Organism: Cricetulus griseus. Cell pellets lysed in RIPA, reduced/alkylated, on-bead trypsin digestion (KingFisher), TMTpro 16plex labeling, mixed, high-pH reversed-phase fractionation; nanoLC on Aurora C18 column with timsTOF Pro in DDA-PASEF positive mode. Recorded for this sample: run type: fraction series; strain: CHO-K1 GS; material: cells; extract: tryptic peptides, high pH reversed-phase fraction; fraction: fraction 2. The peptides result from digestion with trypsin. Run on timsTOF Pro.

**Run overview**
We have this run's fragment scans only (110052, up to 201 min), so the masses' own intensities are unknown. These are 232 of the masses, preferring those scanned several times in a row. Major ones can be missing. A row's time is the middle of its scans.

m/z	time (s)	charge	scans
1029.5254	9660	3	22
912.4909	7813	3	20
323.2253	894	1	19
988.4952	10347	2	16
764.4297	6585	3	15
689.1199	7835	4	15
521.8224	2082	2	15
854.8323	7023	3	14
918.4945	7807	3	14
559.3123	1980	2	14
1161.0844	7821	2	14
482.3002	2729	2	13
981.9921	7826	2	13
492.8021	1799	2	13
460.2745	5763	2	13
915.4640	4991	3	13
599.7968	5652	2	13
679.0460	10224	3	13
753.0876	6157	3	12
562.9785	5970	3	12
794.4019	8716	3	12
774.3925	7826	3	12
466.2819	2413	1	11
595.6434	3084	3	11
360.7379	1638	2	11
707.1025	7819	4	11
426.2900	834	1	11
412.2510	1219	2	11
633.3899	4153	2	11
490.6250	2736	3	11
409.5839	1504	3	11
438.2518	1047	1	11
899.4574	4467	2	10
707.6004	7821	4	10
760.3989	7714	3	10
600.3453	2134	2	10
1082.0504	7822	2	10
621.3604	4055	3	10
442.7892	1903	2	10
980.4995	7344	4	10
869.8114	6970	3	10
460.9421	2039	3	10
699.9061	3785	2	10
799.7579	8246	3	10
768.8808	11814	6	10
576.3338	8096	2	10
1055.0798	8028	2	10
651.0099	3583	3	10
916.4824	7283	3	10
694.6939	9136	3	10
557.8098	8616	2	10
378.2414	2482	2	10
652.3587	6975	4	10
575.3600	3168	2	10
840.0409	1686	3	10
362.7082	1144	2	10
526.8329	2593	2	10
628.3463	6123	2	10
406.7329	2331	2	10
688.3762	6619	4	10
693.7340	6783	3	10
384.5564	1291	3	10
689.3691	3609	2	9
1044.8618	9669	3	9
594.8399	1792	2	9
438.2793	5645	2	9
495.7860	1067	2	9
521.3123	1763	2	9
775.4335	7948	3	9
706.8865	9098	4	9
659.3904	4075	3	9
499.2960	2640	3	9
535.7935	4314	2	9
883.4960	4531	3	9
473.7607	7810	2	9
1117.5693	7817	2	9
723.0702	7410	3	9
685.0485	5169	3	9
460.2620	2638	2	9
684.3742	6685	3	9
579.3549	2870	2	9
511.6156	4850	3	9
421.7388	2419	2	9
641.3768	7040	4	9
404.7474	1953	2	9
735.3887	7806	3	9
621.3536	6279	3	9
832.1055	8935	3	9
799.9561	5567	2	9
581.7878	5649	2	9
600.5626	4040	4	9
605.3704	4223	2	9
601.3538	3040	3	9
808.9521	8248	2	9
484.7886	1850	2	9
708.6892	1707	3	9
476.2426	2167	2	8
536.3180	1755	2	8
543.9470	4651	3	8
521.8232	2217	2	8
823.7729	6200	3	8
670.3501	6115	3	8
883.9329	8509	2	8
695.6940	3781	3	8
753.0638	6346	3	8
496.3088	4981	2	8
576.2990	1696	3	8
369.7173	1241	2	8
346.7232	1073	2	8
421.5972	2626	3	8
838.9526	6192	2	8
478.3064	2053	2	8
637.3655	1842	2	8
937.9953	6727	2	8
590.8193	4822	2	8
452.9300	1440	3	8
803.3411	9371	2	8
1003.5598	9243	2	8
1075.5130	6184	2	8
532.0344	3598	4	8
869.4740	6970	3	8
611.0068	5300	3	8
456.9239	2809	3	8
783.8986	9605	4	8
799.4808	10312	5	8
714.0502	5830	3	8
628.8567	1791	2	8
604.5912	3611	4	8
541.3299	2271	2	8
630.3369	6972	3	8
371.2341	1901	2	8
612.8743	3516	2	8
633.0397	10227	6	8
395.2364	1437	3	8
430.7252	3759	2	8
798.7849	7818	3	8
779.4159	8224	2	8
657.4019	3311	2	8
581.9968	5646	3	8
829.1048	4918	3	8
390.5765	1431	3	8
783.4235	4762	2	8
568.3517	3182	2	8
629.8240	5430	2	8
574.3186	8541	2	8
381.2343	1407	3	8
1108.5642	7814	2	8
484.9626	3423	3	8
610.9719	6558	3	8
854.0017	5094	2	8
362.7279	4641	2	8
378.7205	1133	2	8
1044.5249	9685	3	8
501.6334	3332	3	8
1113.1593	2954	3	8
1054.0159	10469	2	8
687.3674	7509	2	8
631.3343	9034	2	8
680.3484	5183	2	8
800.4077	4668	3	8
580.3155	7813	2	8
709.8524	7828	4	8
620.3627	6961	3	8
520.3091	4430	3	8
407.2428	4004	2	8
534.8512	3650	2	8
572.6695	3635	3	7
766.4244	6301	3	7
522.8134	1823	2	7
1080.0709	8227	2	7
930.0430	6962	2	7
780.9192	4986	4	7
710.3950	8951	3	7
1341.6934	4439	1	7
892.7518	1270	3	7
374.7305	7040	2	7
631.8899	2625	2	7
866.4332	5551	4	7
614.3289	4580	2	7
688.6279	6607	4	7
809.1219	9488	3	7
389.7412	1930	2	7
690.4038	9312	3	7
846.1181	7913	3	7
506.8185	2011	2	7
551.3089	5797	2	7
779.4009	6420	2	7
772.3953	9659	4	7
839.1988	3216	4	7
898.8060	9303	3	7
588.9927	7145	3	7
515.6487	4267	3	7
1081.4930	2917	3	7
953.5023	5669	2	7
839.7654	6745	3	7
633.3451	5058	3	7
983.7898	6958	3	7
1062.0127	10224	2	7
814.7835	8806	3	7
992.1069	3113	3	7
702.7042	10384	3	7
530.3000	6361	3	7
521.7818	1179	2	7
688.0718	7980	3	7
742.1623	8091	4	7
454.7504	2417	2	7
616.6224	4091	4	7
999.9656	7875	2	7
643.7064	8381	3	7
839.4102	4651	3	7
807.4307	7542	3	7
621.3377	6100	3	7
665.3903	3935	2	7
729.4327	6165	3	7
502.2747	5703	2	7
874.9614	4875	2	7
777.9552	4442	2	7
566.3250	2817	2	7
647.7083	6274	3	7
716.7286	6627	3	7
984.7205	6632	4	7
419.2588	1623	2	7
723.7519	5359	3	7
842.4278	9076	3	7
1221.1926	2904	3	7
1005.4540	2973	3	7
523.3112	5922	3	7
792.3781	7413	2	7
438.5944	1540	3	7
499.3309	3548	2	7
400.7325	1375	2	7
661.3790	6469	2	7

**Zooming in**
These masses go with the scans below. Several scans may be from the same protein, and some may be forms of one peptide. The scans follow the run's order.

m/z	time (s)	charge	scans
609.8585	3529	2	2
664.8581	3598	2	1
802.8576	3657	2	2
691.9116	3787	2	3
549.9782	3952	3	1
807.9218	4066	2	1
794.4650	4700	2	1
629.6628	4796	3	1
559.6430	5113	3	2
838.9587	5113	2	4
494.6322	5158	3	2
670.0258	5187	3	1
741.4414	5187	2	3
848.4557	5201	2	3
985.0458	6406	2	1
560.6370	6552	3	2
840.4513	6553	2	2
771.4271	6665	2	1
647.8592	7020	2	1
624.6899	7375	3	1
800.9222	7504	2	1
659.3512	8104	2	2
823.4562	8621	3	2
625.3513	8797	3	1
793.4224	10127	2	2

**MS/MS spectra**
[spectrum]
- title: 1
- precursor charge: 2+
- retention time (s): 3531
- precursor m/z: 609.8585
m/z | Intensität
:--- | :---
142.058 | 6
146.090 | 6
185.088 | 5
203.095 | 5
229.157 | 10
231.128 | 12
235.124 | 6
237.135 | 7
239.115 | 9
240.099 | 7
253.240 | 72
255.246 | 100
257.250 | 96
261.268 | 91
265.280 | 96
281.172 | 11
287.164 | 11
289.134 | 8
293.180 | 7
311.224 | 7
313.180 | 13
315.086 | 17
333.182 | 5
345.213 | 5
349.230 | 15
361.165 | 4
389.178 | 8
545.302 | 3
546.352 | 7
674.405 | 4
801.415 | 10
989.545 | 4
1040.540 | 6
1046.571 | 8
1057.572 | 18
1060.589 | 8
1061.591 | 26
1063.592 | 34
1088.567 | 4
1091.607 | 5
Suggested sequence: (tmtpro)-LQQQELR (90%)
Annotated peaks: y6 = 801.415, b2 = 546.352, b3 = 674.405, y4 = 545.302

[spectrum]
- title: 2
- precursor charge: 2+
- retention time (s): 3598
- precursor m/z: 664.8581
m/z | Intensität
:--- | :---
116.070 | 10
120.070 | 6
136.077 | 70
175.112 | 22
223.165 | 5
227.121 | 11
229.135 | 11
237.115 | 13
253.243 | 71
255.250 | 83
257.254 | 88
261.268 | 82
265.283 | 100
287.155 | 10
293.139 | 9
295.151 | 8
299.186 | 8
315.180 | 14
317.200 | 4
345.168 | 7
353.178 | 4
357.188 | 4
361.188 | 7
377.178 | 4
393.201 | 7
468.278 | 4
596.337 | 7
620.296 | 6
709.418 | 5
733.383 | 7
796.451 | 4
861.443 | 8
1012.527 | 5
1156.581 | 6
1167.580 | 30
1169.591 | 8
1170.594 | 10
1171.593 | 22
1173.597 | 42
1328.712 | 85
Suggested sequence: (tmtpro)-YQLSSEAAR (90%)
Annotated peaks: parent = 1328.712, imm. Y = 136.077, y8 = 861.443, b2 = 596.337, y7 = 733.383, y6 = 620.296, b3 = 709.418, b6 = 1012.527, b1 = 468.278, b4 = 796.451

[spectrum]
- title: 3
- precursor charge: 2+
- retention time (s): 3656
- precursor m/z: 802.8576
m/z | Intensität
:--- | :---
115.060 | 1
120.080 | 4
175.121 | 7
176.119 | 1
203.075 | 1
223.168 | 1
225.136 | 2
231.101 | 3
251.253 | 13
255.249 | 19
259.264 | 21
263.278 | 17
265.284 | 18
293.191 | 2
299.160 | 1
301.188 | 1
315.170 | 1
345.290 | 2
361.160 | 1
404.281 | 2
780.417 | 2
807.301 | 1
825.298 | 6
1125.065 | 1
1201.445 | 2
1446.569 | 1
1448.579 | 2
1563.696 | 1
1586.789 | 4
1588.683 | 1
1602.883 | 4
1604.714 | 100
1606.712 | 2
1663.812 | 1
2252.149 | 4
Suggested sequence: (tmtpro)-VFNDQC(cam)C(cam)SDR (90%)
Annotated peaks: parent = 1604.714, y1 = 175.121, y6 = 825.298, imm. F = 120.080, b1 = 404.281, y9 = 1201.445, b4 = 780.417, y6-H2O = 807.301

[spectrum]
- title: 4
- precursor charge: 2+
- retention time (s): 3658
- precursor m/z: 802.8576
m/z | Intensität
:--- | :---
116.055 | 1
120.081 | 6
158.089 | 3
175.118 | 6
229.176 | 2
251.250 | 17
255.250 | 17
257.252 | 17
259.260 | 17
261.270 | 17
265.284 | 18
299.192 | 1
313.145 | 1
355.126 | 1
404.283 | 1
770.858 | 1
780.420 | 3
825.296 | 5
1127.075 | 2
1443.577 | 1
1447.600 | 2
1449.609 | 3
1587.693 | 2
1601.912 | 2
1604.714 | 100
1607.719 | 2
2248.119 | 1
Same precursor as scan 3 and at about the same time. The peaks in common include that scan's b1, b4, y1 and y6.
Suggested sequence: (tmtpro)-VFNDQC(cam)C(cam)SDR (90%)
Annotated peaks: parent = 1604.714, imm. F = 120.081, y1 = 175.118, y6 = 825.296, b4 = 780.420, b1 = 404.283

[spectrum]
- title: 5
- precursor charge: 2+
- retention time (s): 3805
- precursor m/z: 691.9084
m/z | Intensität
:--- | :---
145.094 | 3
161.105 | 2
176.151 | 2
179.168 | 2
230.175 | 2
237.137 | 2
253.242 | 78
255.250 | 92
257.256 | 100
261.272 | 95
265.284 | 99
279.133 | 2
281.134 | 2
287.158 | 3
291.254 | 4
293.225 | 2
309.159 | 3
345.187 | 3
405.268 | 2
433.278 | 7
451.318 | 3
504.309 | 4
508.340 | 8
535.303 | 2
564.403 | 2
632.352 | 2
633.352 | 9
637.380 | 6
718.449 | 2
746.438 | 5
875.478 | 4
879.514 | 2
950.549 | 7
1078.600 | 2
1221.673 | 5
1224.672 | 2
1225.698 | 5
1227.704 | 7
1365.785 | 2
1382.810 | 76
Suggested sequence: (tmtpro)-QAEIEGK(tmtpro) (90%)
Annotated peaks: parent = 1382.810, b3 = 633.352, y2 = 508.340, y6 = 950.549, b1 = 433.278, y3 = 637.380, b4 = 746.438, b2 = 504.309, b5 = 875.478, y1 = 451.318, y5 = 879.514

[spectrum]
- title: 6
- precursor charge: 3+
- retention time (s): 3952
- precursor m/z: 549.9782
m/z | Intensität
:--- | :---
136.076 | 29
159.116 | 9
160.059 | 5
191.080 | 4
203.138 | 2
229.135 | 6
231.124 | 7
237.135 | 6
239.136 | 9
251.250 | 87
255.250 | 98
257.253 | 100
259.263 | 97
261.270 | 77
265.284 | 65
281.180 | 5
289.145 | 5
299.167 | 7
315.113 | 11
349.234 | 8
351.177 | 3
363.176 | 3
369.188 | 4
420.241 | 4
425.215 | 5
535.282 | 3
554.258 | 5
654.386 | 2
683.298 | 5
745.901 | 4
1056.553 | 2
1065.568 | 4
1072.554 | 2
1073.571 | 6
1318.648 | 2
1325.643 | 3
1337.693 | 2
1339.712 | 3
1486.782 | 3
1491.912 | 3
Suggested sequence: (tmtpro)-DLK(tmtpro)EEYSR (90%)
Annotated peaks: imm. Y = 136.076, y3 = 425.215, y4 = 554.258, y5 = 683.298, b1 = 420.241

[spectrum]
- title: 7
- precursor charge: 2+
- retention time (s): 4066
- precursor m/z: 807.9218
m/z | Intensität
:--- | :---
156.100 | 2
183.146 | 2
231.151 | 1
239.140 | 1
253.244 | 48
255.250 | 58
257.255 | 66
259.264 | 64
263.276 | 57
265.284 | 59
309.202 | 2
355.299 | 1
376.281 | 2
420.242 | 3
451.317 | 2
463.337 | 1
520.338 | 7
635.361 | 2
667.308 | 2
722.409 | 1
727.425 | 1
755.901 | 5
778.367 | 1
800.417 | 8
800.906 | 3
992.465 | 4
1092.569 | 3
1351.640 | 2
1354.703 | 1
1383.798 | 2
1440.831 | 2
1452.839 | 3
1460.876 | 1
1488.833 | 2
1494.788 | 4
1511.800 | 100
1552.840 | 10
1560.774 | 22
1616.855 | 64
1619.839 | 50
Suggested sequence: none found

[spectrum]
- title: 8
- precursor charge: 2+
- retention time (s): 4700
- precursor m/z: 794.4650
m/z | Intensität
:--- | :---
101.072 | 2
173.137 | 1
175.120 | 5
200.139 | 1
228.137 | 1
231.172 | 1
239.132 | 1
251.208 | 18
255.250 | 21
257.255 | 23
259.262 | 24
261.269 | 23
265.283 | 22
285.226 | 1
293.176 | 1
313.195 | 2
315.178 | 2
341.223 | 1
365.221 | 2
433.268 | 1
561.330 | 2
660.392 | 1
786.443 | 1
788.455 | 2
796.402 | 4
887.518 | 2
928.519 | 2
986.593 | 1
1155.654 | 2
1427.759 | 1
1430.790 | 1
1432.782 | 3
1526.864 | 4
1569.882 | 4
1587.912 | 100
Suggested sequence: (tmtpro)-QQVQVVGLQER (90%)
Annotated peaks: parent = 1587.912, y1 = 175.120, b4 = 788.455, imm. Q = 101.072, b2 = 561.330, y8 = 928.519, b5 = 887.518, y10 = 1155.654, b3 = 660.392, b6 = 986.593, b1 = 433.268

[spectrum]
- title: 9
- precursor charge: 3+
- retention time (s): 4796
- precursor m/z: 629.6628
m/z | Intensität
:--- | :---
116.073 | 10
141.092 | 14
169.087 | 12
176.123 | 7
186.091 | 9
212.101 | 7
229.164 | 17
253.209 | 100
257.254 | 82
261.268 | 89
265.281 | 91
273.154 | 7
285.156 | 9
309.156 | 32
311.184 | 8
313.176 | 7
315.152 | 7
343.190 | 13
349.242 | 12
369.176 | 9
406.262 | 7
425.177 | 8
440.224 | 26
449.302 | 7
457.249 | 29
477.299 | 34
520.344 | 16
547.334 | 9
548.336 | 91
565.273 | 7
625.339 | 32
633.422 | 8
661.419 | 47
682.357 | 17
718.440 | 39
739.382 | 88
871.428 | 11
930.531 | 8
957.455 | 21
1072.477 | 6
Suggested sequence: (tmtpro)-TAALGPDSMGGPAPGQR (99%)
Annotated peaks: b3 = 548.336, y8 = 739.382, b4 = 661.419, b5 = 718.440, b2 = 477.299, y6 = 625.339, y4 = 457.249, y4-NH3 = 440.224, y10 = 957.455, y7 = 682.357, a3 = 520.344, b7 = 930.531, a4 = 633.422, b1 = 406.262, int GGP = 212.101, y6++ = 313.176, a2 = 449.302, y11 = 1072.477

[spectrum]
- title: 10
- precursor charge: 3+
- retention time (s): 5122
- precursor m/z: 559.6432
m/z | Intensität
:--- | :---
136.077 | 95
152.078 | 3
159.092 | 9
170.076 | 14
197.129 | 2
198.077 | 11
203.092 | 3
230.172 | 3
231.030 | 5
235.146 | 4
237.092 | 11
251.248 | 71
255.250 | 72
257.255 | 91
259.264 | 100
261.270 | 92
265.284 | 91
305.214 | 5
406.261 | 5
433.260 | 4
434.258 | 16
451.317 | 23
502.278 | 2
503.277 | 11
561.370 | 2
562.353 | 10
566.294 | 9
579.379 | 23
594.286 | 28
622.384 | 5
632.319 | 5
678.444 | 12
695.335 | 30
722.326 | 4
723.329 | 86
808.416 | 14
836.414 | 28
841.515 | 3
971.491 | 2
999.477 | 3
Suggested sequence: (tmtpro)-EC(cam)EIYVQK(tmtpro) (99%)
Annotated peaks: imm. Y = 136.077, b3 = 723.329, a3 = 695.335, b4 = 836.414, b2 = 594.286, y1 = 451.317, y2 = 579.379, b1 = 434.258, a4 = 808.416, y3 = 678.444, y2-NH3 = 562.353, a2 = 566.294, a1 = 406.261, tag ion = 305.214, y4 = 841.515, b5 = 999.477, y2-H2O = 561.370

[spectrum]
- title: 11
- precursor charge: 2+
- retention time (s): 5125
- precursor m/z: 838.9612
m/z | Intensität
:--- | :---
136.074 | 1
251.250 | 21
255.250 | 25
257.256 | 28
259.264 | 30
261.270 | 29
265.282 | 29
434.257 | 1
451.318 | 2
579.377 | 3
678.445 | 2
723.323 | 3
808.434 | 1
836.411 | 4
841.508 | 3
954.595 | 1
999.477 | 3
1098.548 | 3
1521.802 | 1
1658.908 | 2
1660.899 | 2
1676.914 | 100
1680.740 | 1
Same neutral mass as scan 10, in a different charge state and at about the same time. The peaks in common include scan 10's b1, b3, b4, b5, y1, y2, y3 and y4.
Suggested sequence: (tmtpro)-EC(cam)EIYVQK(tmtpro) (90%)
Annotated peaks: parent = 1676.914, b4 = 836.411, b5 = 999.477, y2 = 579.377, y4 = 841.508, b3 = 723.323, b6 = 1098.548, y3 = 678.445, y1 = 451.318, b1 = 434.257, imm. Y = 136.074, y5 = 954.595

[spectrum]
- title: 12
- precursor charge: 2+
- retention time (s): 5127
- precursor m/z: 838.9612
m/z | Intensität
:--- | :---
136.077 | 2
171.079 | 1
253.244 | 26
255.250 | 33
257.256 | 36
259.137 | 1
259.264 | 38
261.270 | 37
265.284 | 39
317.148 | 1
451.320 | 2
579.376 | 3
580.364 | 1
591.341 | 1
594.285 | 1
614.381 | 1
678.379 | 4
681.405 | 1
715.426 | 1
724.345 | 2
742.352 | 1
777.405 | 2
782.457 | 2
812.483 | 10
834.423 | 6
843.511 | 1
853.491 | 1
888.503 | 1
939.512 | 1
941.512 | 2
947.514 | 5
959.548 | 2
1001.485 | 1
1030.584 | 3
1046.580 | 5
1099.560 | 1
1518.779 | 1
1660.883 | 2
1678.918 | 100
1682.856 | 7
Same neutral mass as scan 10, at another charge and at about the same time. Recurring here: scan 10's b2, y1 and y2.
Suggested sequence: (tmtpro)-EC(cam)EIYVQK(tmtpro) (90%)
Annotated peaks: y2 = 579.376, y1 = 451.320, imm. Y = 136.077, b2 = 594.285

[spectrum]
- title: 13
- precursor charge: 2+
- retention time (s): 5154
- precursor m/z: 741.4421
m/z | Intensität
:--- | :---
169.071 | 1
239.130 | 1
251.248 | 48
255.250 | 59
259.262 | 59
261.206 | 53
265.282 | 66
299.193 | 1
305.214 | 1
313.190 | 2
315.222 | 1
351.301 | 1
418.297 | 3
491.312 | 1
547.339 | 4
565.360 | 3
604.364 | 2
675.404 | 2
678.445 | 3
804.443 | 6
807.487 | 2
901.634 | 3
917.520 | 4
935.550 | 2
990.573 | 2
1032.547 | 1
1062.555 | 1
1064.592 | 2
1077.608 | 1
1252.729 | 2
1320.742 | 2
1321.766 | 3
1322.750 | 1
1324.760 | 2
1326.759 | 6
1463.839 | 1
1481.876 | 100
Suggested sequence: (tmtpro)-LEGAEINK(tmtpro) (90%)
Annotated peaks: parent = 1481.876, b5 = 804.443, b6 = 917.520, b2 = 547.339, b1 = 418.297, y3 = 678.445, y2 = 565.360, y7 = 1064.592, y6 = 935.550, b3 = 604.364, y4 = 807.487, b4 = 675.404, tag ion = 305.214

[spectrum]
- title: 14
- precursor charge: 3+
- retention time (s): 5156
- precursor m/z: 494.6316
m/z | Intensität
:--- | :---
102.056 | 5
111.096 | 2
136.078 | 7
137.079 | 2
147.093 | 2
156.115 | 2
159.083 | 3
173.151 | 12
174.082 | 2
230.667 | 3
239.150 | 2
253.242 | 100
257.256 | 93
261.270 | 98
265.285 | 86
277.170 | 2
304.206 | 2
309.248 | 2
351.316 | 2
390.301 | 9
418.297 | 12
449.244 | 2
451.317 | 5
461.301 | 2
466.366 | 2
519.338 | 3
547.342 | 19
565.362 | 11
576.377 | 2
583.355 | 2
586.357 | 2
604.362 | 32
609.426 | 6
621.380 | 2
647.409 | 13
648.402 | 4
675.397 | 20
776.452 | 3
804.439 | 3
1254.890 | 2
The same neutral mass as scan 13, at another charge and at about the same time. The peaks in common include that scan's b1, b2, b3, b4, b5 and y2.
Suggested sequence: (tmtpro)-LEGAEINK(tmtpro) (99%)
Annotated peaks: b3 = 604.362, b4 = 675.397, b2 = 547.342, b1 = 418.297, y2 = 565.362, a1 = 390.301, imm. E = 102.056, y1 = 451.317, b5 = 804.439, a2 = 519.338, b3-H2O = 586.357

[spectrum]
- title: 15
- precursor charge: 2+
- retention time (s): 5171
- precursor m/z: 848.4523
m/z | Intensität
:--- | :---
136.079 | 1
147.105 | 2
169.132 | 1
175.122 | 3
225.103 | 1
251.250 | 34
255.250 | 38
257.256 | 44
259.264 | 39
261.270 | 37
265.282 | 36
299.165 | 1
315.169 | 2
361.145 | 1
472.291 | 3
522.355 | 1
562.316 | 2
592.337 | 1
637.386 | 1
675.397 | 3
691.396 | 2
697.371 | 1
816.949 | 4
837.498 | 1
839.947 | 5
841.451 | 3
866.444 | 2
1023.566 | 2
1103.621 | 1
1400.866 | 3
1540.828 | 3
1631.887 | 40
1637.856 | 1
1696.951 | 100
Suggested sequence: (tmtpro)-SLADM(ox)TAVDVPTR (90%)
Annotated peaks: parent-NH3++ = 839.947, y1 = 175.122, y8-NH3 = 841.451, y4 = 472.291, b4 = 691.396

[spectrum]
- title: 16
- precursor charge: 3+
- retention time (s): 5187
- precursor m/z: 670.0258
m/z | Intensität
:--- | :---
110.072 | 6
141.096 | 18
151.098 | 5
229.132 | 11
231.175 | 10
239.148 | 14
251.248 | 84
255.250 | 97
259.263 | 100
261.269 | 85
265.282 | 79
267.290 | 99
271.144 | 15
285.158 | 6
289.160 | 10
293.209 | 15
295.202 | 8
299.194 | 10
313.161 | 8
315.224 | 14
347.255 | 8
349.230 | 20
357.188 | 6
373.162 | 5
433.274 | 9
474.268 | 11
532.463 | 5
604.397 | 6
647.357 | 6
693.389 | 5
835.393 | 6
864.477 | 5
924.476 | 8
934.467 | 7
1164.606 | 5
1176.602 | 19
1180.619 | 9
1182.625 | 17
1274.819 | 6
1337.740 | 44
Suggested sequence: unassigned
A peptide near this m/z would explain some peaks: (tmtpro)-VVTMEVEAR (2+, m/z 669.37): y4 = 474.268, b3 = 604.397, y7 = 835.393, b5 = 864.477, y8 = 934.467

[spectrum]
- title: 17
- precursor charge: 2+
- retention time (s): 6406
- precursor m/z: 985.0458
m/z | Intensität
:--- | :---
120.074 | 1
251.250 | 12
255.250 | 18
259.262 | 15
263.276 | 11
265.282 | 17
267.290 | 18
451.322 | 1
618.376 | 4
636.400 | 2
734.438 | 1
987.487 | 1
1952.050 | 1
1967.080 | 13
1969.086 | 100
Suggested sequence: (tmtpro)-ALEPVQFEDGQK(tmtpro) (80%)
Annotated peaks: parent = 1969.086, b3 = 618.376, y3 = 636.400, y1 = 451.322

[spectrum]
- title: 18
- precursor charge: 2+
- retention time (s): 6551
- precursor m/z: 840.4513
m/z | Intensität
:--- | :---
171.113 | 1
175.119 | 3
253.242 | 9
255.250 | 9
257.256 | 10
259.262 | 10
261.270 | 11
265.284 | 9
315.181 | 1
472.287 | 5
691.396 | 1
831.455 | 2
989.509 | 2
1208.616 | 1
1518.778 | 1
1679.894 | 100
Compared with scan 15, this peptide measures about 16.00 Da lighter. The peaks in common include that scan's b4, y1 and y4.
Suggested sequence: (tmtpro)-SLADMTAVDVPTR (90%)
Annotated peaks: parent = 1679.894, y4 = 472.287, y1 = 175.119, y9 = 989.509, b4 = 691.396, b9 = 1208.616

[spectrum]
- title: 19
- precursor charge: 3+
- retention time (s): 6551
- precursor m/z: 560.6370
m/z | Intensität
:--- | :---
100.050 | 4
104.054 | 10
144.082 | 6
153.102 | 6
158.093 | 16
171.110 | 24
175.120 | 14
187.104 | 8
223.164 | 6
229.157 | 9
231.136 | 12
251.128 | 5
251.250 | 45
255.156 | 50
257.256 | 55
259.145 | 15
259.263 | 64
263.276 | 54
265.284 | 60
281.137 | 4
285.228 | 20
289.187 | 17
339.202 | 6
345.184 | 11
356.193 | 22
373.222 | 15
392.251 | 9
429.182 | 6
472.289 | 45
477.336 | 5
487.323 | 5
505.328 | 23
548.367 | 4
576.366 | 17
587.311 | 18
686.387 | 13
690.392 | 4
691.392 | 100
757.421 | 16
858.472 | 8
Same neutral mass as scan 18, in a different charge state and at about the same time. Recurring here: that scan's b4, y1 and y4.
Suggested sequence: (tmtpro)-SLADMTAVDVPTR (99%)
Annotated peaks: b4 = 691.392, y4 = 472.289, b2 = 505.328, y3-NH3 = 356.193, y5 = 587.311, b3 = 576.366, y1-NH3 = 158.093, y7 = 757.421, y3 = 373.222, y2-NH3 = 259.145, y1 = 175.120, y6 = 686.387, imm. M = 104.054, b1 = 392.251, y8 = 858.472, a2 = 477.336, b2-H2O = 487.323, a3 = 548.367

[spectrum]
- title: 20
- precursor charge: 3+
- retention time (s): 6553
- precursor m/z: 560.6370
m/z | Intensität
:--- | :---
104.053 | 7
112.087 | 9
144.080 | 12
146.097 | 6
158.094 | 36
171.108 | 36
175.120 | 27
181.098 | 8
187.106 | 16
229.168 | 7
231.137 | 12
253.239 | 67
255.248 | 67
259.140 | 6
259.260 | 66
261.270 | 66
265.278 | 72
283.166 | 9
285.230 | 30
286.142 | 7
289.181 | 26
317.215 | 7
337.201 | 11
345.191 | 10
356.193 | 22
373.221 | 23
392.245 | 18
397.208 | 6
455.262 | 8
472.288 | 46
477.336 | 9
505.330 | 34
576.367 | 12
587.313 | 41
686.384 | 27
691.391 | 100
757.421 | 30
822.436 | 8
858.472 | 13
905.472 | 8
The same precursor as scan 19 and at about the same time. Shared peaks include that scan's b4, y1, y3, y4, y5, y6, y7 and y8.
Suggested sequence: (tmtpro)-SLADMTAVDVPTR (99%)
Annotated peaks: b4 = 691.391, y4 = 472.288, y5 = 587.313, y1-NH3 = 158.094, b2 = 505.330, y7 = 757.421, y6 = 686.384, y1 = 175.120, y3 = 373.221, y3-NH3 = 356.193, b1 = 392.245, y8 = 858.472, b3 = 576.367, a2 = 477.336, imm. R-NH3 = 112.087, b5 = 822.436, b6-H2O = 905.472, y4-NH3 = 455.262, int AVD = 286.142, imm. M = 104.053, y2-NH3 = 259.140

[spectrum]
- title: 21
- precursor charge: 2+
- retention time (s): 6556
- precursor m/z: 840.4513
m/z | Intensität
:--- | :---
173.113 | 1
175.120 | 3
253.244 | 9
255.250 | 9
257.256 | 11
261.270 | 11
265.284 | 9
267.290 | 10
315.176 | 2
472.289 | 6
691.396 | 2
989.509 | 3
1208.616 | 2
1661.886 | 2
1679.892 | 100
Same precursor as scan 18 and at about the same time. Shared peaks include that scan's b4, b9, y1, y4 and y9.
Suggested sequence: (tmtpro)-SLADMTAVDVPTR (90%)
Annotated peaks: parent = 1679.892, y4 = 472.289, y1 = 175.120, y9 = 989.509, b4 = 691.396, b9 = 1208.616

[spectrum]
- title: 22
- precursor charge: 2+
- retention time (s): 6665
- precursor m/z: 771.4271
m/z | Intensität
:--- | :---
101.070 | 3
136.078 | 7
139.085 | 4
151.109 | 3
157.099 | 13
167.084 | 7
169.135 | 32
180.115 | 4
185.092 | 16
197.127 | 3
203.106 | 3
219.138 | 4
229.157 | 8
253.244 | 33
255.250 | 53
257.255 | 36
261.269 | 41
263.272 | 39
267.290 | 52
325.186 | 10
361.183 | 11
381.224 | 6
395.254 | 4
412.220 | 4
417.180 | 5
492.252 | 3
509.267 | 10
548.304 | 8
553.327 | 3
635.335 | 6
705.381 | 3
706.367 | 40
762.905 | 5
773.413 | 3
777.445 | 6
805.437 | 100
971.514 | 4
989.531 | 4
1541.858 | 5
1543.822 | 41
Suggested sequence: (tmtpro)-ENSAVPSPVQPL (98%)
Annotated peaks: b5 = 805.437, b4 = 706.367, int PVQ = 325.186, y2 = 229.157, b2 = 548.304, b3 = 635.335, a5 = 777.445, parent-NH3++ = 762.905, parent = 1541.858, int SPVQ = 412.220, b7 = 989.531, b7-H2O = 971.514, y5 = 553.327, imm. Q = 101.070

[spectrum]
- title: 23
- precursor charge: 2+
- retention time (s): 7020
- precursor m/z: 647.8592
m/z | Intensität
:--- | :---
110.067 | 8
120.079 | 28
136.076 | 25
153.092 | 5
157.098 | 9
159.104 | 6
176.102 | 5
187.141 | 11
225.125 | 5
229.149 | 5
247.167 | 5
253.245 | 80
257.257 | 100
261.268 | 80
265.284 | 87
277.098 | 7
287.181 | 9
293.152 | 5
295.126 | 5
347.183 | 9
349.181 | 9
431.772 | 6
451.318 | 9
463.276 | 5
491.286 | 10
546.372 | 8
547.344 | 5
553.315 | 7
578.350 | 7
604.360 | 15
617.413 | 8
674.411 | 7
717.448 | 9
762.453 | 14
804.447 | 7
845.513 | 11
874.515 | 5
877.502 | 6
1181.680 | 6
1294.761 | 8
Suggested sequence: not identified

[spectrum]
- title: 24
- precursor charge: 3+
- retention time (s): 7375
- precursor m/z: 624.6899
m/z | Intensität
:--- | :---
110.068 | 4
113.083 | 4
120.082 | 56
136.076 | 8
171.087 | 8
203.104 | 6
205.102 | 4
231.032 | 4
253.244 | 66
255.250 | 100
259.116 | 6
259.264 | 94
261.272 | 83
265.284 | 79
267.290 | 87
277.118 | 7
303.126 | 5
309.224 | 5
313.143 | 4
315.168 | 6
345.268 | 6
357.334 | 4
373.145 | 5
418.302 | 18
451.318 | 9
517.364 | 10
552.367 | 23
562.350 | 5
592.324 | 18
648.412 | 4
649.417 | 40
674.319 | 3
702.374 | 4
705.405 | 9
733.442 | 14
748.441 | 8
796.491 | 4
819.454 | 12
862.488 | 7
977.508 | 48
Suggested sequence: (tmtpro)-LVTDEDVFPTK(tmtpro) (99%)
Annotated peaks: imm. F = 120.082, b6 = 977.508, y3 = 649.417, y2 = 552.367, b1 = 418.302, b4 = 733.442, b2 = 517.364, y1 = 451.318, b5 = 862.488, y4 = 796.491

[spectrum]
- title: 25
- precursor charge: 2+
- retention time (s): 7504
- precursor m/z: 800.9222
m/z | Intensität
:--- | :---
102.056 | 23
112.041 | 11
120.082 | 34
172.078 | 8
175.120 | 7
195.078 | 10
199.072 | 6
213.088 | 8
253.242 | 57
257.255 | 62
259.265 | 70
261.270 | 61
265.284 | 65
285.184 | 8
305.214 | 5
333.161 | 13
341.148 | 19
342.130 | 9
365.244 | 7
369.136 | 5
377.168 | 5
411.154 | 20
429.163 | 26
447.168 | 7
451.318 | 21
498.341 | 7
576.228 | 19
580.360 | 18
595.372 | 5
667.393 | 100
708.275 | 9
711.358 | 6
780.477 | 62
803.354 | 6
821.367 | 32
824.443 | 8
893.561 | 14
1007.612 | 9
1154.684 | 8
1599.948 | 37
Suggested sequence: (ac)-SETSFNLISEK(tmtpro) (99%)
Annotated peaks: y3 = 667.393, y4 = 780.477, imm. F = 120.082, b7 = 821.367, b4-H2O = 429.163, a1 = 102.056, y1 = 451.318, b5-H2O = 576.228, y2 = 580.360, y5 = 893.561, y6 = 1007.612, b3-H2O = 342.130, b6 = 708.275, y7 = 1154.684, b4 = 447.168, b7-H2O = 803.354, tag ion = 305.214

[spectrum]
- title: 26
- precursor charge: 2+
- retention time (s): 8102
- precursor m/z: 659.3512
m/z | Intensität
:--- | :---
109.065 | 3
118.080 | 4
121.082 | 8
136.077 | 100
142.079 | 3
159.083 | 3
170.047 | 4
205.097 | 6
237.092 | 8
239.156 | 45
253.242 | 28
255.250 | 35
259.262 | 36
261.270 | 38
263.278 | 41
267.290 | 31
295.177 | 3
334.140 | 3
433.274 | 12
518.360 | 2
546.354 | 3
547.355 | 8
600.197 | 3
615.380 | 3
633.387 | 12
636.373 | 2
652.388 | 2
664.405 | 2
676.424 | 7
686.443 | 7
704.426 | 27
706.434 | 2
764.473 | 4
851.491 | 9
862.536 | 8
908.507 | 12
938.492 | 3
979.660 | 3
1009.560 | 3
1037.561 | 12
Suggested sequence: (tmtpro)-QLSAFGEYV (99%)
Annotated peaks: imm. Y = 136.077, b4 = 704.426, b3 = 633.387, b6 = 908.507, b7 = 1037.561, b1 = 433.274, b5 = 851.491, b3-H2O = 615.380, b2 = 546.354, a7 = 1009.560, int FGE = 334.140, a2 = 518.360

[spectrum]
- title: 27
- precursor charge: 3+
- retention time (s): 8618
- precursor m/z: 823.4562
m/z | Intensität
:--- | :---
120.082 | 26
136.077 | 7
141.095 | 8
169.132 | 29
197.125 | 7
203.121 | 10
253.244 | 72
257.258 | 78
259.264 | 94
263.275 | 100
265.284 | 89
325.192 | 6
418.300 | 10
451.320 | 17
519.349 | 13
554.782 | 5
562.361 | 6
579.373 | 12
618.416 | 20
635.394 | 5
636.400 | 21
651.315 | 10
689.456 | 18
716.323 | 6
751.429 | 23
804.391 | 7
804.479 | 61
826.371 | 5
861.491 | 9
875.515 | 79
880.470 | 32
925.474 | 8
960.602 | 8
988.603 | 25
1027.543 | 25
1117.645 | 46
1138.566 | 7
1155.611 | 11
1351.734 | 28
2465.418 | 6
Suggested sequence: (tmtpro)-LTVADALEPVQFEDGQK(tmtpro) (99%)
Annotated peaks: b6 = 875.515, b5 = 804.479, b8 = 1117.645, y5 = 880.470, y9 = 1351.734, imm. F = 120.082, y6 = 1027.543, b7 = 988.603, y4 = 751.429, y3 = 636.400, b3 = 618.416, b4 = 689.456, y1 = 451.320, b2 = 519.349, y2 = 579.373, y7 = 1155.611, b1 = 418.300, a7 = 960.602, y7-NH3 = 1138.566, y2-NH3 = 562.361, int PVQFED = 716.323

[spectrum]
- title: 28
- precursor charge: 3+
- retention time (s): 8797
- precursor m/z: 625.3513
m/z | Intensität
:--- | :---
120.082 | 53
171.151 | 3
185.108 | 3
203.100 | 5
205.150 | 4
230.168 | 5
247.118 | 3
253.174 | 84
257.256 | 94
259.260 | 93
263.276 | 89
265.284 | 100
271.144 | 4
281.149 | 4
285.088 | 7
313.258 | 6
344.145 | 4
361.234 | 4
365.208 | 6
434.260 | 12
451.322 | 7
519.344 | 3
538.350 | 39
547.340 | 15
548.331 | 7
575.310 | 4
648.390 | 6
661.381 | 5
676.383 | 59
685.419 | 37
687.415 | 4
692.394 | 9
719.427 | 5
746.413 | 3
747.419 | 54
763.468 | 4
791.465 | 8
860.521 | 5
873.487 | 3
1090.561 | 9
Suggested sequence: (tmtpro)-ELEALDDVFSK(tmtpro) (99%)
Annotated peaks: b3 = 676.383, b4 = 747.419, imm. F = 120.082, y2 = 538.350, y3 = 685.419, b2 = 547.340, b1 = 434.260, b7 = 1090.561, y1 = 451.322, a3 = 648.390, a4 = 719.427, int LDD = 344.145, a2 = 519.344

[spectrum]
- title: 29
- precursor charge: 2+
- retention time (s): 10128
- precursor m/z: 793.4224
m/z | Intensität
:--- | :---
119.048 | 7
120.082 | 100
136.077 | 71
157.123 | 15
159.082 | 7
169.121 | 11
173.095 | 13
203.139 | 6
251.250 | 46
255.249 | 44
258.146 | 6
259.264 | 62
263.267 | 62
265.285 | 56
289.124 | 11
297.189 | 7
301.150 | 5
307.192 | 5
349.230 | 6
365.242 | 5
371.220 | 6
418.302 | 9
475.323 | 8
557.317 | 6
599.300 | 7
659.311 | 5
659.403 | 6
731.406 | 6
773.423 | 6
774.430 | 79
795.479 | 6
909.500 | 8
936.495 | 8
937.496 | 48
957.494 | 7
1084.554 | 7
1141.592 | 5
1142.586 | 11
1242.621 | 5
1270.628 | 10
Suggested sequence: (tmtpro)-LGPSDYFGEIAL (99%)
Annotated peaks: imm. F = 120.082, b5 = 774.430, imm. Y = 136.077, b6 = 937.496, b9 = 1270.628, b1 = 418.302, b2 = 475.323, a6 = 909.500, b7 = 1084.554, b4 = 659.403, y2 = 203.139, b8 = 1141.592

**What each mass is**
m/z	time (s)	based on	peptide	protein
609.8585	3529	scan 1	(tmtpro)-LQQQELR	Kif2a
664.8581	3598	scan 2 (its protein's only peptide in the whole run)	(tmtpro)-YQLSSEAAR	Vps45 (rests on one peptide)
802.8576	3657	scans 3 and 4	(tmtpro)-VFNDQC(cam)C(cam)SDR	Otub2
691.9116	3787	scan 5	(tmtpro)-QAEIEGK(tmtpro)	Palm
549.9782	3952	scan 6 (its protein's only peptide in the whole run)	(tmtpro)-DLK(tmtpro)EEYSR	Spc25 (rests on one peptide)
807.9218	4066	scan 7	unknown	-
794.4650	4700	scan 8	(tmtpro)-QQVQVVGLQER	Kif2a
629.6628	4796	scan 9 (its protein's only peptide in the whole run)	(tmtpro)-TAALGPDSMGGPAPGQR	Yif1a (rests on one peptide)
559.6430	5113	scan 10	(tmtpro)-EC(cam)EIYVQK(tmtpro)	Prkar1a
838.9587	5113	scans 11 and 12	(tmtpro)-EC(cam)EIYVQK(tmtpro)	Prkar1a
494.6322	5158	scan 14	(tmtpro)-LEGAEINK(tmtpro)	Kif2a
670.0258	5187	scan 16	unknown	-
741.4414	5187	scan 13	(tmtpro)-LEGAEINK(tmtpro)	Kif2a
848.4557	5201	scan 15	(tmtpro)-SLADM(ox)TAVDVPTR	Ndufs3
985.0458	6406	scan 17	(tmtpro)-ALEPVQFEDGQK(tmtpro) (uncertain)	Prkar1a, if the peptide is right
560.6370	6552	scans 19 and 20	(tmtpro)-SLADMTAVDVPTR	Ndufs3
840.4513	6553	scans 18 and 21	(tmtpro)-SLADMTAVDVPTR	Ndufs3
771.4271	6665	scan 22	(tmtpro)-ENSAVPSPVQPL	Palm
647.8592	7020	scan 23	unknown	-
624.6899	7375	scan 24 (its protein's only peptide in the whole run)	(tmtpro)-LVTDEDVFPTK(tmtpro)	Dual specificity protein phosphatase 8 (G3I553) (rests on one peptide)
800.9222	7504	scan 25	(ac)-SETSFNLISEK(tmtpro)	Otub2
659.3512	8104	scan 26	(tmtpro)-QLSAFGEYV	Ndufs3
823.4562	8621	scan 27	(tmtpro)-LTVADALEPVQFEDGQK(tmtpro)	Prkar1a
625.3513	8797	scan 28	(tmtpro)-ELEALDDVFSK(tmtpro)	Nenf
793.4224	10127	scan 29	(tmtpro)-LGPSDYFGEIAL	Prkar1a

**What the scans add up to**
- Scans 1, 8, 13 and 14: 3 peptides of Kinesin-like protein (Kif2a, A0A8C2LI09). These scans cover residues 174-180, 391-401 and 475-482 of its 743 residues.
- Scans 3, 4 and 25: 2 peptides of ubiquitinyl hydrolase 1 (Otub2, A0A8C2LZS5). These scans cover residues 94-104 and 213-222 of its 326 residues.
- Scans 5 and 22: 2 peptides of Paralemmin-1 (Palm, A0A8C2LLV4). These scans cover residues 25-31 and 110-121 of its 384 residues.
- Scans 10, 11, 12, 27 and 29: 3 peptides of cAMP-dependent protein kinase type I-alpha regulatory subunit (Prkar1a, G3H853). These scans cover residues 17-24, 265-281 and 318-329 of its 381 residues. Scan 17 may belong here too.
- Scans 15, 18, 19, 20, 21 and 26: 2 peptides of NADH dehydrogenase [ubiquinone] iron-sulfur protein 3, mitochondrial (Ndufs3, G3GYL3). These scans cover residues 56-64 and 109-121 of its 263 residues.